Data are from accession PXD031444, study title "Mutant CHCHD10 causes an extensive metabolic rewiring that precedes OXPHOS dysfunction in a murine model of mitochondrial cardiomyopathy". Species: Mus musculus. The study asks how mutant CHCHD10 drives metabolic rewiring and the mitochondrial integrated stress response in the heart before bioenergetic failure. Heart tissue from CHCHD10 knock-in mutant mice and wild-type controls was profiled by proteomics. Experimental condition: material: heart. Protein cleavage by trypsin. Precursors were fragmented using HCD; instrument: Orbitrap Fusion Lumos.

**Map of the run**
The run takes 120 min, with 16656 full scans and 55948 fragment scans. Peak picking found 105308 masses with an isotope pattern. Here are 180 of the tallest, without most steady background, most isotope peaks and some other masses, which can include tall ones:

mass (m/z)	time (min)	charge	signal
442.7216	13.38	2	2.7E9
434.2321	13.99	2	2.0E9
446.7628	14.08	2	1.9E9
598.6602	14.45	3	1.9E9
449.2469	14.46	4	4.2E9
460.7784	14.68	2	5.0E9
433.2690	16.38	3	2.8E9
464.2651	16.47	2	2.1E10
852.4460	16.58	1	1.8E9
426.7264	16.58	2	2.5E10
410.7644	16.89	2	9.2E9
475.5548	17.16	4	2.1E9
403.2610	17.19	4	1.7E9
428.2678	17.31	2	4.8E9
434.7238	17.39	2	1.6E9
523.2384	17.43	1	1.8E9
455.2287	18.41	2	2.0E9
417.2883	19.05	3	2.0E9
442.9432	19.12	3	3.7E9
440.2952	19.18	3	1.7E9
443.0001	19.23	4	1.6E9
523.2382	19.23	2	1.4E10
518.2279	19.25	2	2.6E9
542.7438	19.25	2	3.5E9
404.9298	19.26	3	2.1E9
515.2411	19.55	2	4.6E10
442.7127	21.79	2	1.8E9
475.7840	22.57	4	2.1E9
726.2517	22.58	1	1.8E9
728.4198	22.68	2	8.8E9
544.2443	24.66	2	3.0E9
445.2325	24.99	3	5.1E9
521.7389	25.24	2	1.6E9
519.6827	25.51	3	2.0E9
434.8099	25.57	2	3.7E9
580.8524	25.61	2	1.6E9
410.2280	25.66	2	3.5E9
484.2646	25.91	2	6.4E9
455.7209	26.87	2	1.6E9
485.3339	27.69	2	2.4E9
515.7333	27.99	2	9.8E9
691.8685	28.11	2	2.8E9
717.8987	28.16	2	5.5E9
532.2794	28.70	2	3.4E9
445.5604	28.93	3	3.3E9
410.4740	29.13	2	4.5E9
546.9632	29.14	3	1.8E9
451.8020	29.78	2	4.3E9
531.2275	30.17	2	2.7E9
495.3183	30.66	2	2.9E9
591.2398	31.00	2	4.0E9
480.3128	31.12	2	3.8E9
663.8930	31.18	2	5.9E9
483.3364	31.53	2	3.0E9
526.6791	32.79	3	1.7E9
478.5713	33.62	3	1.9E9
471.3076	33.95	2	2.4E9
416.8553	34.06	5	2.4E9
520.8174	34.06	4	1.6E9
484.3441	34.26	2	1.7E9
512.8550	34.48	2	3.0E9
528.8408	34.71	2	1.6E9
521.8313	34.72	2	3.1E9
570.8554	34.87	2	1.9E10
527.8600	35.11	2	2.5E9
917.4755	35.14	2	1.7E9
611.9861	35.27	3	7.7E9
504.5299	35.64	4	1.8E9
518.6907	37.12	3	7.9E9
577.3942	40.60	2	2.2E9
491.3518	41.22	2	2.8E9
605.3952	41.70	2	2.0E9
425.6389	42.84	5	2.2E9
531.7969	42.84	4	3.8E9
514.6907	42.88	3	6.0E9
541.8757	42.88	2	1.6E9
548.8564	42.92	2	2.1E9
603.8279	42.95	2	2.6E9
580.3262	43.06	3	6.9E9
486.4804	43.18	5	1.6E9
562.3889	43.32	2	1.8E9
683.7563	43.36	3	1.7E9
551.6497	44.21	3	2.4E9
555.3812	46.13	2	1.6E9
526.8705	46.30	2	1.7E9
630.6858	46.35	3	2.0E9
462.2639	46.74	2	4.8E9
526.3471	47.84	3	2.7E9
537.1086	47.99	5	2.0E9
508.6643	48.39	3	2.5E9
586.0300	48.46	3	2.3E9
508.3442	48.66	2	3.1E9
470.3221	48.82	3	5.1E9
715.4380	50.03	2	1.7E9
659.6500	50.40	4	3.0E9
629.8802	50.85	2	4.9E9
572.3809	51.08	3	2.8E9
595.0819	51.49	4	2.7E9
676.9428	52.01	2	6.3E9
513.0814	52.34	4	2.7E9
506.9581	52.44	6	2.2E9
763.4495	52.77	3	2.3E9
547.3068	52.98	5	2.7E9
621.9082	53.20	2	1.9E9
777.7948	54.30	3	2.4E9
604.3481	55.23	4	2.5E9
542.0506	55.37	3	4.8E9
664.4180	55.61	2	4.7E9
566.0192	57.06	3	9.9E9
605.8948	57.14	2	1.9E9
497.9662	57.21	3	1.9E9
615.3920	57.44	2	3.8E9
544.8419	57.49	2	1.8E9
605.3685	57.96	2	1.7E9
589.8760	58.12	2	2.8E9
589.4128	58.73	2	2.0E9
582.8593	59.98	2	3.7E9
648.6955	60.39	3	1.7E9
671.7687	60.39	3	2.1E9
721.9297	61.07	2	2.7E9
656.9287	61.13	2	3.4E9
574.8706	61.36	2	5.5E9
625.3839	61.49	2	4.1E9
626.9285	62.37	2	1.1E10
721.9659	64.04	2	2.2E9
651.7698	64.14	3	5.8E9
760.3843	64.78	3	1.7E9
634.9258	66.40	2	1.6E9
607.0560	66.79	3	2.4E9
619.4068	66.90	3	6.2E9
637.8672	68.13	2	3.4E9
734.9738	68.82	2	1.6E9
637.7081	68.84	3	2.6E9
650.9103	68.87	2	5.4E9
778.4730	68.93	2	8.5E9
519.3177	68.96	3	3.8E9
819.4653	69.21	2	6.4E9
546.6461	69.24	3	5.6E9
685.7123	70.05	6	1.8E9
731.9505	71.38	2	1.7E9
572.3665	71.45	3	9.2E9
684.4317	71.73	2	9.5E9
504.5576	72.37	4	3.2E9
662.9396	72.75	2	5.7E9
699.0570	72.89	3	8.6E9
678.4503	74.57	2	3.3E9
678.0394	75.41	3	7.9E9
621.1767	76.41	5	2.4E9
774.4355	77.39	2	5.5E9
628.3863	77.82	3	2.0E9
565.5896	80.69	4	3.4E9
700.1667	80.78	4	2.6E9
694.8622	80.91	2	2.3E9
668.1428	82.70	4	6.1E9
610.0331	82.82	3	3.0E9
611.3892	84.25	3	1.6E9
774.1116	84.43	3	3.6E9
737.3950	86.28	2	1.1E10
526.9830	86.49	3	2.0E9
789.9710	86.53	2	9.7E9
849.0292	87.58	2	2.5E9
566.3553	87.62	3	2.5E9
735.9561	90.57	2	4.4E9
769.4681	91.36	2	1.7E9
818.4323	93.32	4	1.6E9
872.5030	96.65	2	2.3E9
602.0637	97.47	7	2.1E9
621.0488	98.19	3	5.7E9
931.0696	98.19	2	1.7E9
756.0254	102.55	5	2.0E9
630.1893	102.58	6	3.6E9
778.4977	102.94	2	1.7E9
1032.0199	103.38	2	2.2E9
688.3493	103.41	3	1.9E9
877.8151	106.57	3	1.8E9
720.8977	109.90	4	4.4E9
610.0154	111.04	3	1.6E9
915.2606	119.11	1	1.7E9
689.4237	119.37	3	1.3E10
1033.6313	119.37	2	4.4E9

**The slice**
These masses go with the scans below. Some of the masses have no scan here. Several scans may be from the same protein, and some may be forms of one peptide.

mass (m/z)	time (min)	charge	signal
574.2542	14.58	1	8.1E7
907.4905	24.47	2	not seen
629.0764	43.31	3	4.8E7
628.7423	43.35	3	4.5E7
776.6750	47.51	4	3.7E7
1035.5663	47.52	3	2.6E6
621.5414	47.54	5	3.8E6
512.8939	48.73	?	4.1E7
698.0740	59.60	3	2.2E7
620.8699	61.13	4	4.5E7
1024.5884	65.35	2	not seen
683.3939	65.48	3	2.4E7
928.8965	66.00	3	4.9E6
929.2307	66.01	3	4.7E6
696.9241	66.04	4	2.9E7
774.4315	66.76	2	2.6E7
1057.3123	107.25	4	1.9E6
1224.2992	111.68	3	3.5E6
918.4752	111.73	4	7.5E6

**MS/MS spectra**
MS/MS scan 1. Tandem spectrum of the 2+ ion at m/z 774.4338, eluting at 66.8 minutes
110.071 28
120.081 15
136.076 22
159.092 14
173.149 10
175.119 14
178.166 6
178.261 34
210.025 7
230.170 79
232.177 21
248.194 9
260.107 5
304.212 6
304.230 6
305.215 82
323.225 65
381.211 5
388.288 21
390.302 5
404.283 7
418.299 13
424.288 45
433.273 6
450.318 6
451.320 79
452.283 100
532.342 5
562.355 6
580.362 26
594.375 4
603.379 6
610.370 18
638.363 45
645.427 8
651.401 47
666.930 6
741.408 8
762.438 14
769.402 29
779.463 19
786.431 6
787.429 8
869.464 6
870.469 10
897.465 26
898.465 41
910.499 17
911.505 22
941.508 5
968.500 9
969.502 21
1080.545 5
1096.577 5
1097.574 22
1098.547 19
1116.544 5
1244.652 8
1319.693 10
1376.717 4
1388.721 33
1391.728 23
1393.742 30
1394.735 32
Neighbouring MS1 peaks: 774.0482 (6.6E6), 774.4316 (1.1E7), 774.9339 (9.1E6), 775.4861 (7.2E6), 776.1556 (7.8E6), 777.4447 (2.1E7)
Best match: (+304.21)-FWMQAEK(+304.21) (confidence 99%)
From: Myomesin-1 (Myom1, Q62234)
Fragment matches: 452.283 is b1; 305.215 is intact tag; 451.320 is y1; 651.401 is y3; 424.288 is a1; 638.363 is b2; 769.402 is b3; 580.362 is y2; 897.465 is b4; 779.463 is y4; 610.370 is a2; 910.499 is y5; 120.081 is imm F; 762.438 is y4-NH3; 159.092 is imm W; 968.500 is b5; 741.408 is a3; 869.464 is a4; 562.355 is y2-H2O; 1096.577 is y6

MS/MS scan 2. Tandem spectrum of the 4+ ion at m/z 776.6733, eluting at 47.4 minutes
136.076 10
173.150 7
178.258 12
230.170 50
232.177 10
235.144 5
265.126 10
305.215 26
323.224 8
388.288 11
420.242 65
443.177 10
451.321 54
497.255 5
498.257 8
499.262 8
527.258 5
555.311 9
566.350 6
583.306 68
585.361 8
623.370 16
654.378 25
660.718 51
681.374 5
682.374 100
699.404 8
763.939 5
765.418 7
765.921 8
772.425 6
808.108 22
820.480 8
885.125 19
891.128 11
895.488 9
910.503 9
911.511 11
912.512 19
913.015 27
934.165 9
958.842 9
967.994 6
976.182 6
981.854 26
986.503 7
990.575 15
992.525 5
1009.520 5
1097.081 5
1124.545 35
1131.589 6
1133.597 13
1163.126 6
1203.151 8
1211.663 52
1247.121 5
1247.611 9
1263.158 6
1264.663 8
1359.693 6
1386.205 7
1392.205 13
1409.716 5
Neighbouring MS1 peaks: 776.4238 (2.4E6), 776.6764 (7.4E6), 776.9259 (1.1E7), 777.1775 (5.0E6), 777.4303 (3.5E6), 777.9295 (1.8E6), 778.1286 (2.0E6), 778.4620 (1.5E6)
Best match: (+304.21)-DYVPTEDSPRLEVENK(+304.21)GDK(+304.21) (confidence 99%)
From: Myomesin-1 (Myom1, Q62234)
Fragment matches: 682.374 is b3; 583.306 is b2; 420.242 is b1; 451.321 is y1; 1211.663 is y16^2; 660.718 is y12^3; 1124.545 is b7; 305.215 is intact tag; 654.378 is a3; 808.108 is y16^3; 885.125 is b18^3; 623.370 is y3; 990.575 is y12^2; 136.076 is imm Y; 443.177 is int. PTED; 555.311 is a2; 895.488 is y18^3; 820.480 is y9^2; 1203.151 is y16-NH3^2; 585.361 is y5^2; 967.994 is b14^2; 566.350 is y2; 772.425 is p-NH3^4; 1163.126 is y15^2; 1009.520 is b6; 763.939 is y8^2

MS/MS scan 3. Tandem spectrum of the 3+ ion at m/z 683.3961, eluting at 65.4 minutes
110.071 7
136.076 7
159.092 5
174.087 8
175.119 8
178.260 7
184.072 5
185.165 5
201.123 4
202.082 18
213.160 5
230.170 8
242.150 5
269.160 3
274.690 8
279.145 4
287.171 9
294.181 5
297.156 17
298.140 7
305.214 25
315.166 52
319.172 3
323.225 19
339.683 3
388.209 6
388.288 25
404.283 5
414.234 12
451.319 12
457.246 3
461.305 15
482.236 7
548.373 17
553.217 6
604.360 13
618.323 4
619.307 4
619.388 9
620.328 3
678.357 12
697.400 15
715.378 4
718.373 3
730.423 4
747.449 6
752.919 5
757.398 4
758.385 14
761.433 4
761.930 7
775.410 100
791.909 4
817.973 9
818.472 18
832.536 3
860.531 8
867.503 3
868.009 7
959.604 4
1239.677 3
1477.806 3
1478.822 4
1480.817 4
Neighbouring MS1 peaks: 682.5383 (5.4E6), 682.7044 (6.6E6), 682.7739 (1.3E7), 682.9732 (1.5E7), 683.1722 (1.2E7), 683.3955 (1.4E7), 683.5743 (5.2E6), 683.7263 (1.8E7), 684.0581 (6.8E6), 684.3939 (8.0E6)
Best match: NSLVLQWK(+304.21)PPVYSGR (confidence 99%)
From: Myomesin-1 (Myom1, Q62234)
Fragment matches: 775.410 is y7; 315.166 is b3; 305.214 is intact tag; 202.082 is b2; 297.156 is b3-H2O; 697.400 is y9^2; 758.385 is y7-NH3; 604.360 is y8^2; 414.234 is b4; 678.357 is y6; 619.388 is int. WK(+304.21); 817.973 is y11^2; 287.171 is a3; 175.119 is y1; 174.087 is a2; 860.531 is int. LQWK(+304.21); 761.930 is y10^2 iso1; 298.140 is b3-NH3; 136.076 is imm Y; 482.236 is y4; 747.449 is int. QWK(+304.21); 388.209 is y7^2; 752.919 is y10-NH3^2; 213.160 is int. LV; 184.072 is b2-H2O; 185.165 is int. LV-CO; 159.092 is imm W; 242.150 is int. LQ; 294.181 is int. PPV; 761.433 is y10^2; 757.398 is y7-H2O; 201.123 is int. SL; 457.246 is int. PPVY; 319.172 is y3; 339.683 is y6^2; 867.503 is y12^2

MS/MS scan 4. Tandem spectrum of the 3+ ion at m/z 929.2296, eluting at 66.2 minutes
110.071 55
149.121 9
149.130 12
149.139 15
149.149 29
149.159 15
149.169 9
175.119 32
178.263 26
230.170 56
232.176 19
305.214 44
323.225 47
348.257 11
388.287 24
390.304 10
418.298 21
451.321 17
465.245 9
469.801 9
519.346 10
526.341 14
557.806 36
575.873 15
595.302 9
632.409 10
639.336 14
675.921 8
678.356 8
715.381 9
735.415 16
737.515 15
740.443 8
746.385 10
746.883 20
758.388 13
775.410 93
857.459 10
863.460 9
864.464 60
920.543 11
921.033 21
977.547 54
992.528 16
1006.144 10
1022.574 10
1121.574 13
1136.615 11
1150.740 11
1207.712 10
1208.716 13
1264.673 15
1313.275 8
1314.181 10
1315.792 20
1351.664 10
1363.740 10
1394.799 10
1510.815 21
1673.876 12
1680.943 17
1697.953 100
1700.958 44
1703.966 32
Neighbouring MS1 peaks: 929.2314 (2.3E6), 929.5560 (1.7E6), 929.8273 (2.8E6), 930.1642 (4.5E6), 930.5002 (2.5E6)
Best match: (+304.21)-K(+304.21)NSLVLQWK(+304.21)PPVYSGR as its M+1 isotope (confidence 95%)
From: Myomesin-1 (Myom1, Q62234)
Fragment matches: 775.410 is y7; 305.214 is intact tag; 175.119 is y1; 575.873 is b5^2; 737.515 is b1; 526.341 is b4^2; 1208.716 is y8 iso1; 758.388 is y7-NH3; 1150.740 is b5; 1207.712 is y8; 469.801 is b3^2; 678.356 is y6

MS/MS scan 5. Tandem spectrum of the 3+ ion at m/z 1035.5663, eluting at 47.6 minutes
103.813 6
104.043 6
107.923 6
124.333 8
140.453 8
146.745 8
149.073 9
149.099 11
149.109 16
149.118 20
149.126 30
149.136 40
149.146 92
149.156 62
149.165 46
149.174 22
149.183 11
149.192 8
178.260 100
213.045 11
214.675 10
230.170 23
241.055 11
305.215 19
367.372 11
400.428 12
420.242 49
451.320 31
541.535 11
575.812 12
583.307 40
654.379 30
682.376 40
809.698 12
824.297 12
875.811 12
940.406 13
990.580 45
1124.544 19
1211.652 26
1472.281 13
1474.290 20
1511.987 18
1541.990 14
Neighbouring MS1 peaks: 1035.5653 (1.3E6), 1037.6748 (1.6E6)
Best match: (+304.21)-DYVPTEDSPRLEVENK(+304.21)GDK(+304.21) as its M+1 isotope (confidence 85%) / another sequence or form (confidence 15%)
From: Myomesin-1 (Myom1, Q62234)
Fragment matches: 420.242 is b1; 990.580 is y12^2; 583.307 is b2; 682.376 is b3; 451.320 is y1; 654.379 is a3; 1211.652 is y16^2; 1124.544 is b7; 305.215 is intact tag

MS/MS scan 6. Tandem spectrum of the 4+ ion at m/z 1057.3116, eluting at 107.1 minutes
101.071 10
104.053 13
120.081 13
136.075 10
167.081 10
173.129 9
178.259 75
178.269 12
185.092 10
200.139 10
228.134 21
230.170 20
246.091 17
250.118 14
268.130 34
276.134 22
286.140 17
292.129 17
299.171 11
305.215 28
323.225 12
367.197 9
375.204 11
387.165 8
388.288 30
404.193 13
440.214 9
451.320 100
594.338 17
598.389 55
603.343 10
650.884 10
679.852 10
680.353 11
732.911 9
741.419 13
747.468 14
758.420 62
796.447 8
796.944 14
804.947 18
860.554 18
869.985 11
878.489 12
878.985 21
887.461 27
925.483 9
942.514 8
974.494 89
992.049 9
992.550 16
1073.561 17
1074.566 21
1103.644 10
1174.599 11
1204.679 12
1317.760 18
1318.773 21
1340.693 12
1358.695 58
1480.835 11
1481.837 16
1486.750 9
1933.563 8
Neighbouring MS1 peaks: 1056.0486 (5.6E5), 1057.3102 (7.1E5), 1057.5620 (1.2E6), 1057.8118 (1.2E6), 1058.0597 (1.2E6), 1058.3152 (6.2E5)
Best match: ISNLK(+304.21)ENTLYQFQVSAMNIAGLGAPSTVSEC(+57.02)FK(+304.21) (confidence 98%)
From: Myomesin-1 (Myom1, Q62234)
Fragment matches: 451.320 is y1; 974.494 is y5; 758.420 is y3; 1358.695 is y9; 598.389 is y2; 268.130 is int. PST-H2O; 305.215 is intact tag; 887.461 is y4; 276.134 is int. QF; 228.134 is int. NL; 878.985 is b12^2 iso1; 1318.773 is b9 iso1; 1074.566 is y6 iso1; 1317.760 is b9; 860.554 is b5; 804.947 is b11^2; 286.140 is int. PST; 246.091 is int. MN; 1073.561 is y6; 594.338 is b8-NH3^2; 292.129 is int. YQ; 992.550 is b14^2 iso1; 1481.837 is b10 iso1; 747.468 is int. SNLK(+304.21); 404.193 is int. QFQ; 120.081 is imm F; 104.053 is imm M; 1204.679 is b8; 878.489 is b12^2; 1340.693 is y9-H2O; 1480.835 is b10; 375.204 is int. FQV; 299.171 is int. NIA; 680.353 is y9^2 iso1; 1103.644 is b7; 185.092 is int. PS; 136.075 is imm Y; 200.139 is int. NL-CO; 679.852 is y9^2; 101.071 is imm Q; 167.081 is int. PS-H2O; 1486.750 is y11; 173.129 is a2; 992.049 is b14^2; 942.514 is b13^2

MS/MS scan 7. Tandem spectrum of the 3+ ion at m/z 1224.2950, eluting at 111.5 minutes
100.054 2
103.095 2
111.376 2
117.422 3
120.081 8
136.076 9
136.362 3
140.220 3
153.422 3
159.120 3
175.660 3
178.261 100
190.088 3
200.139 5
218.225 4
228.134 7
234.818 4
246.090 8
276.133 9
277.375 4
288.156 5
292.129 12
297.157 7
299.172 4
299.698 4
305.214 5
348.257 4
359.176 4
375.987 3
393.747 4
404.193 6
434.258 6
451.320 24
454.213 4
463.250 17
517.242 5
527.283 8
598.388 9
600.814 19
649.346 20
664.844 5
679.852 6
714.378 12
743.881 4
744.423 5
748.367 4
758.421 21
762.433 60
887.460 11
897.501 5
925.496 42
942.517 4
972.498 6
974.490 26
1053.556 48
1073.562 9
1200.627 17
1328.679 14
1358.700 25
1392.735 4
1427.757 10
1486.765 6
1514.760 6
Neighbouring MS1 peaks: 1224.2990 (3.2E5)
Against scan 6, this peptide measures about 555.35 Da lighter. Recurring here: that scan's y2, y3, y4, y5, y6, y9, y9^2 and y11. Moved by the same mass: scan 6's b10 to 925.496 (b5 here).
Best match: (+304.21)-ENTLYQFQVSAMNIAGLGAPSTVSEC(+57.02)FK(+304.21) (confidence 99%)
From: Myomesin-1 (Myom1, Q62234)
Fragment matches: 762.433 is b4; 1053.556 is b6; 925.496 is b5; 974.490 is y5; 1358.700 is y9; 451.320 is y1; 758.421 is y3; 649.346 is b3; 1200.627 is b7; 1328.679 is b8; 292.129 is int. YQ; 887.460 is y4; 1427.757 is b9; 598.388 is y2; 276.133 is int. QF; 1073.562 is y6; 136.076 is imm Y; 246.090 is int. MN; 120.081 is imm F; 228.134 is int. QV; 1486.765 is y11; 679.852 is y9^2; 434.258 is b1; 404.193 is int. QFQ; 288.156 is int. STV; 897.501 is a5; 305.214 is intact tag; 744.423 is b4-H2O; 200.139 is int. QV-CO; 299.172 is int. NIA; 743.881 is y11^2; 299.698 is y2^2; 359.176 is int. MNI

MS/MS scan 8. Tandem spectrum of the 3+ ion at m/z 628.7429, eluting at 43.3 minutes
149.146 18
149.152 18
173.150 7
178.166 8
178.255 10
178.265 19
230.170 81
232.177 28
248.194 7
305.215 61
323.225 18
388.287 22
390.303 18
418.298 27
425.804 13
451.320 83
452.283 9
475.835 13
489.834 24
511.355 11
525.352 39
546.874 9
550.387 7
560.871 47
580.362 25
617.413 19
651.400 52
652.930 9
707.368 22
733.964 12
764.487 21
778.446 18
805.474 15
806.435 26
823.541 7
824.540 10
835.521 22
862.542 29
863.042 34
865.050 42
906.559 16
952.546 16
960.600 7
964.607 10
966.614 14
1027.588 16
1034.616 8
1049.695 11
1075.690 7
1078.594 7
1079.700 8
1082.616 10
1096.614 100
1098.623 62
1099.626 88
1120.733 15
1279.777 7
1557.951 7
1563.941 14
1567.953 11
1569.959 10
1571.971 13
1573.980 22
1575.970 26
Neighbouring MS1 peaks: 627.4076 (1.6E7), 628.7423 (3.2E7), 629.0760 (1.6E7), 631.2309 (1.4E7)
Best match: (+304.21)-LK(+304.21)QAAIAEK(+304.21) (confidence 99%)
From: Myomesin-1 (Myom1, Q62234)
Fragment matches: 451.320 is y1; 305.215 is intact tag; 651.400 is y3; 560.871 is b5^2; 525.352 is b4^2; 418.298 is b1; 580.362 is y2; 489.834 is b3^2; 835.521 is y5; 764.487 is y4; 617.413 is b6^2; 390.303 is a1; 906.559 is y6; 1120.733 is b5; 425.804 is b2^2; 733.964 is y8^2; 1049.695 is b4; 652.930 is b7^2; 1034.616 is y7

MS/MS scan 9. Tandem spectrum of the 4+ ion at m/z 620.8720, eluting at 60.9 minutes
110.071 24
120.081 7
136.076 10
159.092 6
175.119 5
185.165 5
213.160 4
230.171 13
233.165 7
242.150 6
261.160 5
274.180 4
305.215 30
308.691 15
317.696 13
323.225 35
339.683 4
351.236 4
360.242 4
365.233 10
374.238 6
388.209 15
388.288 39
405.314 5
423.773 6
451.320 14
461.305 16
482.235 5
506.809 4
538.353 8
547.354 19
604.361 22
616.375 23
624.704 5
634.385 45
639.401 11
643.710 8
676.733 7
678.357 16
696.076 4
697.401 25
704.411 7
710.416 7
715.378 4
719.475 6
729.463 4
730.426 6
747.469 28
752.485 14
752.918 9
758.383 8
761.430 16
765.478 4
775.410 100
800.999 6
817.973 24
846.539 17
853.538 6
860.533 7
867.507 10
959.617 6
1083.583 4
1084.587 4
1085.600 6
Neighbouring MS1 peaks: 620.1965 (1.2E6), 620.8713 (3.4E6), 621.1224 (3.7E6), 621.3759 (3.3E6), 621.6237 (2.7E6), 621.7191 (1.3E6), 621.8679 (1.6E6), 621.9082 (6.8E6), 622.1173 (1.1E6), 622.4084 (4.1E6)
Relative to scan 3, the neutral mass is about 432.29 Da heavier. The peaks in common include that scan's y6^2, y7, y7^2, y8^2, y9^2, y10^2, y11^2 and y12^2. Moved by the same mass: that scan's b2 to 634.385 (b3 here), b3 to 747.469 (b4 here), b4 to 846.539 (b5 here).
Best match: K(+304.21)NSLVLQWK(+304.21)PPVYSGR (confidence 99%)
From: Myomesin-1 (Myom1, Q62234)
Fragment matches: 775.410 is y7; 634.385 is b3; 305.215 is intact tag; 747.469 is b4; 697.401 is y9^2; 817.973 is y11^2; 604.361 is y8^2; 547.354 is b2; 846.539 is b5; 761.430 is y10^2; 678.357 is y6; 308.691 is b3-H2O^2; 388.209 is y7^2; 317.696 is b3^2; 365.233 is b4-H2O^2; 136.076 is imm Y; 867.507 is y12^2; 752.918 is y10-NH3^2; 758.383 is y7-NH3; 860.533 is int. LQWK(+304.21); 242.150 is int. LQ; 959.617 is b6; 853.538 is b9^2; 719.475 is a4; 374.238 is b4^2; 423.773 is b5^2; 159.092 is imm W; 482.235 is y4; 185.165 is int. LV-CO; 405.314 is a1; 175.119 is y1; 339.683 is y6^2; 274.180 is b2^2; 213.160 is int. LV; 729.463 is b4-H2O

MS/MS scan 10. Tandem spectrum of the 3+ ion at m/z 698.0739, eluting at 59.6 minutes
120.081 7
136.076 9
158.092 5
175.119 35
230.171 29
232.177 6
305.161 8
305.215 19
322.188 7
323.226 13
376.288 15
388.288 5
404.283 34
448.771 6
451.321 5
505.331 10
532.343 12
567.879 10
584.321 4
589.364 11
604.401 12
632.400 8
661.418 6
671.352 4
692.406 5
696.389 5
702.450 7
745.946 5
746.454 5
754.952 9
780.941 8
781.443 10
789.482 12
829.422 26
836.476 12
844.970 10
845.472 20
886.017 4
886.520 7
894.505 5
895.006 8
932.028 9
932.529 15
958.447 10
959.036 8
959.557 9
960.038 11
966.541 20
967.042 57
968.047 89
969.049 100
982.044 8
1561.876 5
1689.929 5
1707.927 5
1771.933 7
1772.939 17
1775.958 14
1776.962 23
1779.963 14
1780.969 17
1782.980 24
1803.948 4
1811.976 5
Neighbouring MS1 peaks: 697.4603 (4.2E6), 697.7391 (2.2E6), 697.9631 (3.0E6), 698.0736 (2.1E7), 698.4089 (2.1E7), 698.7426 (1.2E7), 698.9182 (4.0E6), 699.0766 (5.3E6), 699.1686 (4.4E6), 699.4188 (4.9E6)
Best match: (+304.21)-VQGLK(+304.21)EGTSYVFR (confidence 99%)
From: Myomesin-1 (Myom1, Q62234)
Fragment matches: 175.119 is y1; 404.283 is b1; 829.422 is y7; 845.472 is y12^2 iso1; 305.215 is intact tag; 376.288 is a1; 532.343 is b2; 836.476 is b10^2; 589.364 is b3; 567.879 is b5^2; 844.970 is y12^2; 781.443 is y11^2 iso1; 754.952 is b9^2; 136.076 is imm Y; 959.557 is b12^2; 305.161 is y2-NH3; 632.400 is b6^2; 780.941 is y11^2; 702.450 is b4; 322.188 is y2; 886.520 is b11^2 iso1; 120.081 is imm F; 746.454 is b9-H2O^2 iso1; 745.946 is b9-H2O^2; 692.406 is p-NH3^3; 158.092 is y1-NH3; 886.017 is b11^2; 671.352 is y5; 584.321 is y4

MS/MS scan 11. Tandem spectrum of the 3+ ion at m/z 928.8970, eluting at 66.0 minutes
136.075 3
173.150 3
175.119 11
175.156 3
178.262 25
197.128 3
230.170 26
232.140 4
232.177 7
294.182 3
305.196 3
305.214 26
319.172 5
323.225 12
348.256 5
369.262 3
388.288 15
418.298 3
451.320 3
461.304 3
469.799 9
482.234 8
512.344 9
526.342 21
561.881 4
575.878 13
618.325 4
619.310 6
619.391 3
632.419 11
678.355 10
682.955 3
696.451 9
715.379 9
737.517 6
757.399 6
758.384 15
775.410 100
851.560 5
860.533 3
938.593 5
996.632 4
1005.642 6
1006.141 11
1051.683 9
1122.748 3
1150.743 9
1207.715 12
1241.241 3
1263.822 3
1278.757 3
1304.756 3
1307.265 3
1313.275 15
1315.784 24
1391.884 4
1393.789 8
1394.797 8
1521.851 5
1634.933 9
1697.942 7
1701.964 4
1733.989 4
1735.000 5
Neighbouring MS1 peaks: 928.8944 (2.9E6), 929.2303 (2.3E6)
Compared with scan 9, this peptide measures about 304.21 Da heavier. Recurring here: that scan's y1, y4, y6 and y7. Shifted by that mass, divided by the ion's charge: that scan's b2 to 851.560, b3 to 938.593, b3^2 to 469.799, b4 to 1051.683, b4^2 to 526.342.
Best match: (+304.21)-K(+304.21)NSLVLQWK(+304.21)PPVYSGR (confidence 99%)
From: Myomesin-1 (Myom1, Q62234)
Fragment matches: 775.410 is y7; 305.214 is intact tag; 526.342 is b4^2; 758.384 is y7-NH3; 575.878 is b5^2; 1207.715 is y8; 632.419 is b6^2; 175.119 is y1; 1006.141 is b9^2 iso1; 678.355 is y6; 1150.743 is b5; 469.799 is b3^2; 1051.683 is b4; 696.451 is b7^2; 1634.933 is y11; 1394.797 is y9 iso1; 482.234 is y4; 1393.789 is y9; 737.517 is b1; 1005.642 is b9^2; 757.399 is y7-H2O; 938.593 is b3; 1521.851 is y10; 1735.000 is y12 iso1; 851.560 is b2; 319.172 is y3; 1391.884 is b7; 1733.989 is y12; 996.632 is b9-H2O^2; 232.140 is y2; 1263.822 is b6; 294.182 is int. PPV; 1122.748 is a5; 860.533 is int. LQWK(+304.21); 369.262 is b1^2; 619.391 is int. WK(+304.21); 136.075 is imm Y; 197.128 is int. PV

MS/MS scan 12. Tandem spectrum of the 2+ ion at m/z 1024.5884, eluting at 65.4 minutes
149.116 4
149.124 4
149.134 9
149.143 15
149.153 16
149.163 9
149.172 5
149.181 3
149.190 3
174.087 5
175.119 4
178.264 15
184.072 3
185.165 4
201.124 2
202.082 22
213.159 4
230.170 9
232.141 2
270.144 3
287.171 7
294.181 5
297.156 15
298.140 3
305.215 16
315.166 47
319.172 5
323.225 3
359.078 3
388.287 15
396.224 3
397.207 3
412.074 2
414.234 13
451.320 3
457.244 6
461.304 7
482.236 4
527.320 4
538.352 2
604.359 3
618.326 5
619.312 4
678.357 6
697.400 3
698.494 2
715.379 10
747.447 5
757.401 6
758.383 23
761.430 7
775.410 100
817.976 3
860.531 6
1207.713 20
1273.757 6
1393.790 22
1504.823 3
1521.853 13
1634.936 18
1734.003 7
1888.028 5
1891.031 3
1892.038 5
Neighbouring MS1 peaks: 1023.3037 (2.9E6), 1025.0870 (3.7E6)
The same neutral mass as scan 3, in a different charge state and at about the same time. The peaks in common include scan 3's y3, y4, y6, y7, y8^2, y9^2, y10^2 and y11^2.
Best match: NSLVLQWK(+304.21)PPVYSGR (confidence 99%)
From: Myomesin-1 (Myom1, Q62234)
Fragment matches: 775.410 is y7; 315.166 is b3; 758.383 is y7-NH3; 1393.790 is y9; 202.082 is b2; 1207.713 is y8; 1634.936 is y11; 305.215 is intact tag; 297.156 is b3-H2O; 1521.853 is y10; 414.234 is b4; 1734.003 is y12; 761.430 is y10^2; 287.171 is a3; 678.357 is y6; 1273.757 is b8; 757.401 is y7-H2O; 860.531 is int. LQWK(+304.21); 457.244 is int. PPVY; 294.181 is int. PPV; 747.447 is int. QWK(+304.21); 174.087 is a2; 319.172 is y3; 185.165 is int. LV-CO; 213.159 is int. LV; 175.119 is y1; 527.320 is b5; 482.236 is y4; 184.072 is b2-H2O; 817.976 is y11^2; 604.359 is y8^2; 697.400 is y9^2; 1504.823 is y10-NH3; 298.140 is b3-NH3; 396.224 is b4-H2O; 397.207 is b4-NH3; 201.124 is int. SL; 232.141 is y2

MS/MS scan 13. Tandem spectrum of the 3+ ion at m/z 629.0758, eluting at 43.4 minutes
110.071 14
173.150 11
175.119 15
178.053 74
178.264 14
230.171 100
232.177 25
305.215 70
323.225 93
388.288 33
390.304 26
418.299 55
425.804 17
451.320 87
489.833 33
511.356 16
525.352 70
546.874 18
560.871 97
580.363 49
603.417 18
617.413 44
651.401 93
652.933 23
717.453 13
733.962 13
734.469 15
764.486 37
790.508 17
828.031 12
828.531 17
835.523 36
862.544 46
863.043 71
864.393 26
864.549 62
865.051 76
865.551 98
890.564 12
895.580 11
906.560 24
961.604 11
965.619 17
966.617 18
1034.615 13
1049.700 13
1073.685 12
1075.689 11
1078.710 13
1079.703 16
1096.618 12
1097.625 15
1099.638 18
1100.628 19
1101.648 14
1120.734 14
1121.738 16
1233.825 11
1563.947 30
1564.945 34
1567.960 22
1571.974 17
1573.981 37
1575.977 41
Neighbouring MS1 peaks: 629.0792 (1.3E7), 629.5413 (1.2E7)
Best match: (+304.21)-LK(+304.21)QAAIAEK(+304.21) as its M+1 isotope (confidence 99%)
From: Myomesin-1 (Myom1, Q62234)
Fragment matches: 560.871 is b5^2; 651.401 is y3; 451.320 is y1; 525.352 is b4^2; 305.215 is intact tag; 418.299 is b1; 580.363 is y2; 617.413 is b6^2; 764.486 is y4; 835.523 is y5; 489.833 is b3^2; 390.304 is a1; 906.560 is y6; 652.933 is b7^2; 425.804 is b2^2; 1121.738 is b5 iso1; 734.469 is y8^2 iso1; 1120.734 is b5; 733.962 is y8^2; 1049.700 is b4; 1034.615 is y7; 717.453 is b8^2; 1233.825 is b6

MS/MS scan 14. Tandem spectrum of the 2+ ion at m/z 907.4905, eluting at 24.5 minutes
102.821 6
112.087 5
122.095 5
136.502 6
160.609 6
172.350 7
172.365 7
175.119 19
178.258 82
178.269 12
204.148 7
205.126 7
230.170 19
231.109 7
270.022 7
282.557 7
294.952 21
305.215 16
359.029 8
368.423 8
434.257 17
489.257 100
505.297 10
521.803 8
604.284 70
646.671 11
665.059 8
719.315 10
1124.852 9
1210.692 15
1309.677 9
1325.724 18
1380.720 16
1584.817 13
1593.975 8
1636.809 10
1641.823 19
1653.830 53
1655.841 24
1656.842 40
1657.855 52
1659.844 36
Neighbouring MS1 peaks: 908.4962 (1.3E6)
Best match: (+304.21)-EASAK(+304.21)DDQWR (confidence 99%)
From: Myomesin-1 (Myom1, Q62234)
Fragment matches: 489.257 is y3; 604.284 is y4; 175.119 is y1; 1325.724 is b7; 434.257 is b1; 305.215 is intact tag; 1380.720 is y9; 1210.692 is b6; 505.297 is b2; 719.315 is y5; 1309.677 is y8; 112.087 is imm R-NH3

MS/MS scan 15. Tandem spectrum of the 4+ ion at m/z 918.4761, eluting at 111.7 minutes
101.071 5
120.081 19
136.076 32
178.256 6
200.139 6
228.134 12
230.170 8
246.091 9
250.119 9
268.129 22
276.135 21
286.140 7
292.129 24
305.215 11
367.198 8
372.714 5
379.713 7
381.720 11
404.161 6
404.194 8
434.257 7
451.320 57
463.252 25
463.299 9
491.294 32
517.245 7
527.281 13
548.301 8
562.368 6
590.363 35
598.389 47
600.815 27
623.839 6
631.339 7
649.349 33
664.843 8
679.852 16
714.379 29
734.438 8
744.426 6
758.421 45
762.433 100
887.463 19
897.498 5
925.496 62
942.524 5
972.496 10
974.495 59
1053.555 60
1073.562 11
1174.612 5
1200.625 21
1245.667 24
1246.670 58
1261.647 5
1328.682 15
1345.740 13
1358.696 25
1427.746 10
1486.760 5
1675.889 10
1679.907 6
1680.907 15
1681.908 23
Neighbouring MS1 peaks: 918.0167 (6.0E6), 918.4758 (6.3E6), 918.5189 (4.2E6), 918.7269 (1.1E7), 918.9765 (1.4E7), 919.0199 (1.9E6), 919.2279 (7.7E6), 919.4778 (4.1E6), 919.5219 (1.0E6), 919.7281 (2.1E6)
Same neutral mass as scan 7, in a different charge state and at about the same time. The peaks in common include scan 7's y2, y3, y4, y5, y6, y9, y9^2 and y11.
Best match: (+304.21)-ENTLYQFQVSAMNIAGLGAPSTVSEC(+57.02)FK(+304.21) (confidence 99%)
From: Myomesin-1 (Myom1, Q62234)
Fragment matches: 762.433 is b4; 925.496 is b5; 1053.555 is b6; 974.495 is y5; 451.320 is y1; 598.389 is y2; 758.421 is y3; 649.349 is b3; 136.076 is imm Y; 1358.696 is y9; 292.129 is int. YQ; 268.129 is int. PST-H2O; 276.135 is int. QF; 1200.625 is b7; 887.463 is y4; 120.081 is imm F; 679.852 is y9^2; 1328.682 is b8; 228.134 is int. QV; 305.215 is intact tag; 1073.562 is y6; 1427.746 is b9; 246.091 is int. MN; 404.194 is int. QFQ; 734.438 is a4; 548.301 is b2; 631.339 is b3-H2O; 286.140 is int. PST; 379.713 is y3^2; 434.257 is b1; 404.161 is int. SAMN; 200.139 is int. QV-CO; 744.426 is b4-H2O; 897.498 is a5; 101.071 is imm Q; 1174.612 is y7; 1486.760 is y11; 1261.647 is y8

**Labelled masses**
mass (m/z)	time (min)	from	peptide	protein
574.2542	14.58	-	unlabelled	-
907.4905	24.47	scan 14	(+304.21)-EASAK(+304.21)DDQWR	Myom1
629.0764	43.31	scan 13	(+304.21)-LK(+304.21)QAAIAEK(+304.21) as its M+1 isotope	Myom1
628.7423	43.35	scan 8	(+304.21)-LK(+304.21)QAAIAEK(+304.21)	Myom1
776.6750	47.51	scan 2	(+304.21)-DYVPTEDSPRLEVENK(+304.21)GDK(+304.21)	Myom1
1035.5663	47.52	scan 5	(+304.21)-DYVPTEDSPRLEVENK(+304.21)GDK(+304.21) as its M+1 isotope	Myom1
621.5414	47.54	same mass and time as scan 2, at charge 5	(+304.21)-DYVPTEDSPRLEVENK(+304.21)GDK(+304.21)	Myom1
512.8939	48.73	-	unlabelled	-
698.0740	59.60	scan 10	(+304.21)-VQGLK(+304.21)EGTSYVFR	Myom1
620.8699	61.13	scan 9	K(+304.21)NSLVLQWK(+304.21)PPVYSGR	Myom1
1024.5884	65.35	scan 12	NSLVLQWK(+304.21)PPVYSGR	Myom1
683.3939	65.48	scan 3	NSLVLQWK(+304.21)PPVYSGR	Myom1
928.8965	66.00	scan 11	(+304.21)-K(+304.21)NSLVLQWK(+304.21)PPVYSGR	Myom1
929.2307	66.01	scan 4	(+304.21)-K(+304.21)NSLVLQWK(+304.21)PPVYSGR as its M+1 isotope	Myom1
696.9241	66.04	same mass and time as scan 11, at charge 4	(+304.21)-K(+304.21)NSLVLQWK(+304.21)PPVYSGR	Myom1
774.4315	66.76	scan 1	(+304.21)-FWMQAEK(+304.21)	Myom1
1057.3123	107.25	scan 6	ISNLK(+304.21)ENTLYQFQVSAMNIAGLGAPSTVSEC(+57.02)FK(+304.21)	Myom1
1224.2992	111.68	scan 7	(+304.21)-ENTLYQFQVSAMNIAGLGAPSTVSEC(+57.02)FK(+304.21)	Myom1
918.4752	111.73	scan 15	(+304.21)-ENTLYQFQVSAMNIAGLGAPSTVSEC(+57.02)FK(+304.21)	Myom1

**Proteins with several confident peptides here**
- Scans 1, 2, 3, 4, 5, 6, 7, 8, 9, 10, 11, 12, 13, 14 and 15: 9 peptides of Myomesin-1 (Myom1, Q62234). These scans cover residues 980-1012, 1034-1049, 1061-1070, 1084-1096, 1156-1174, 1244-1250 and 1543-1551 of its 1667 residues.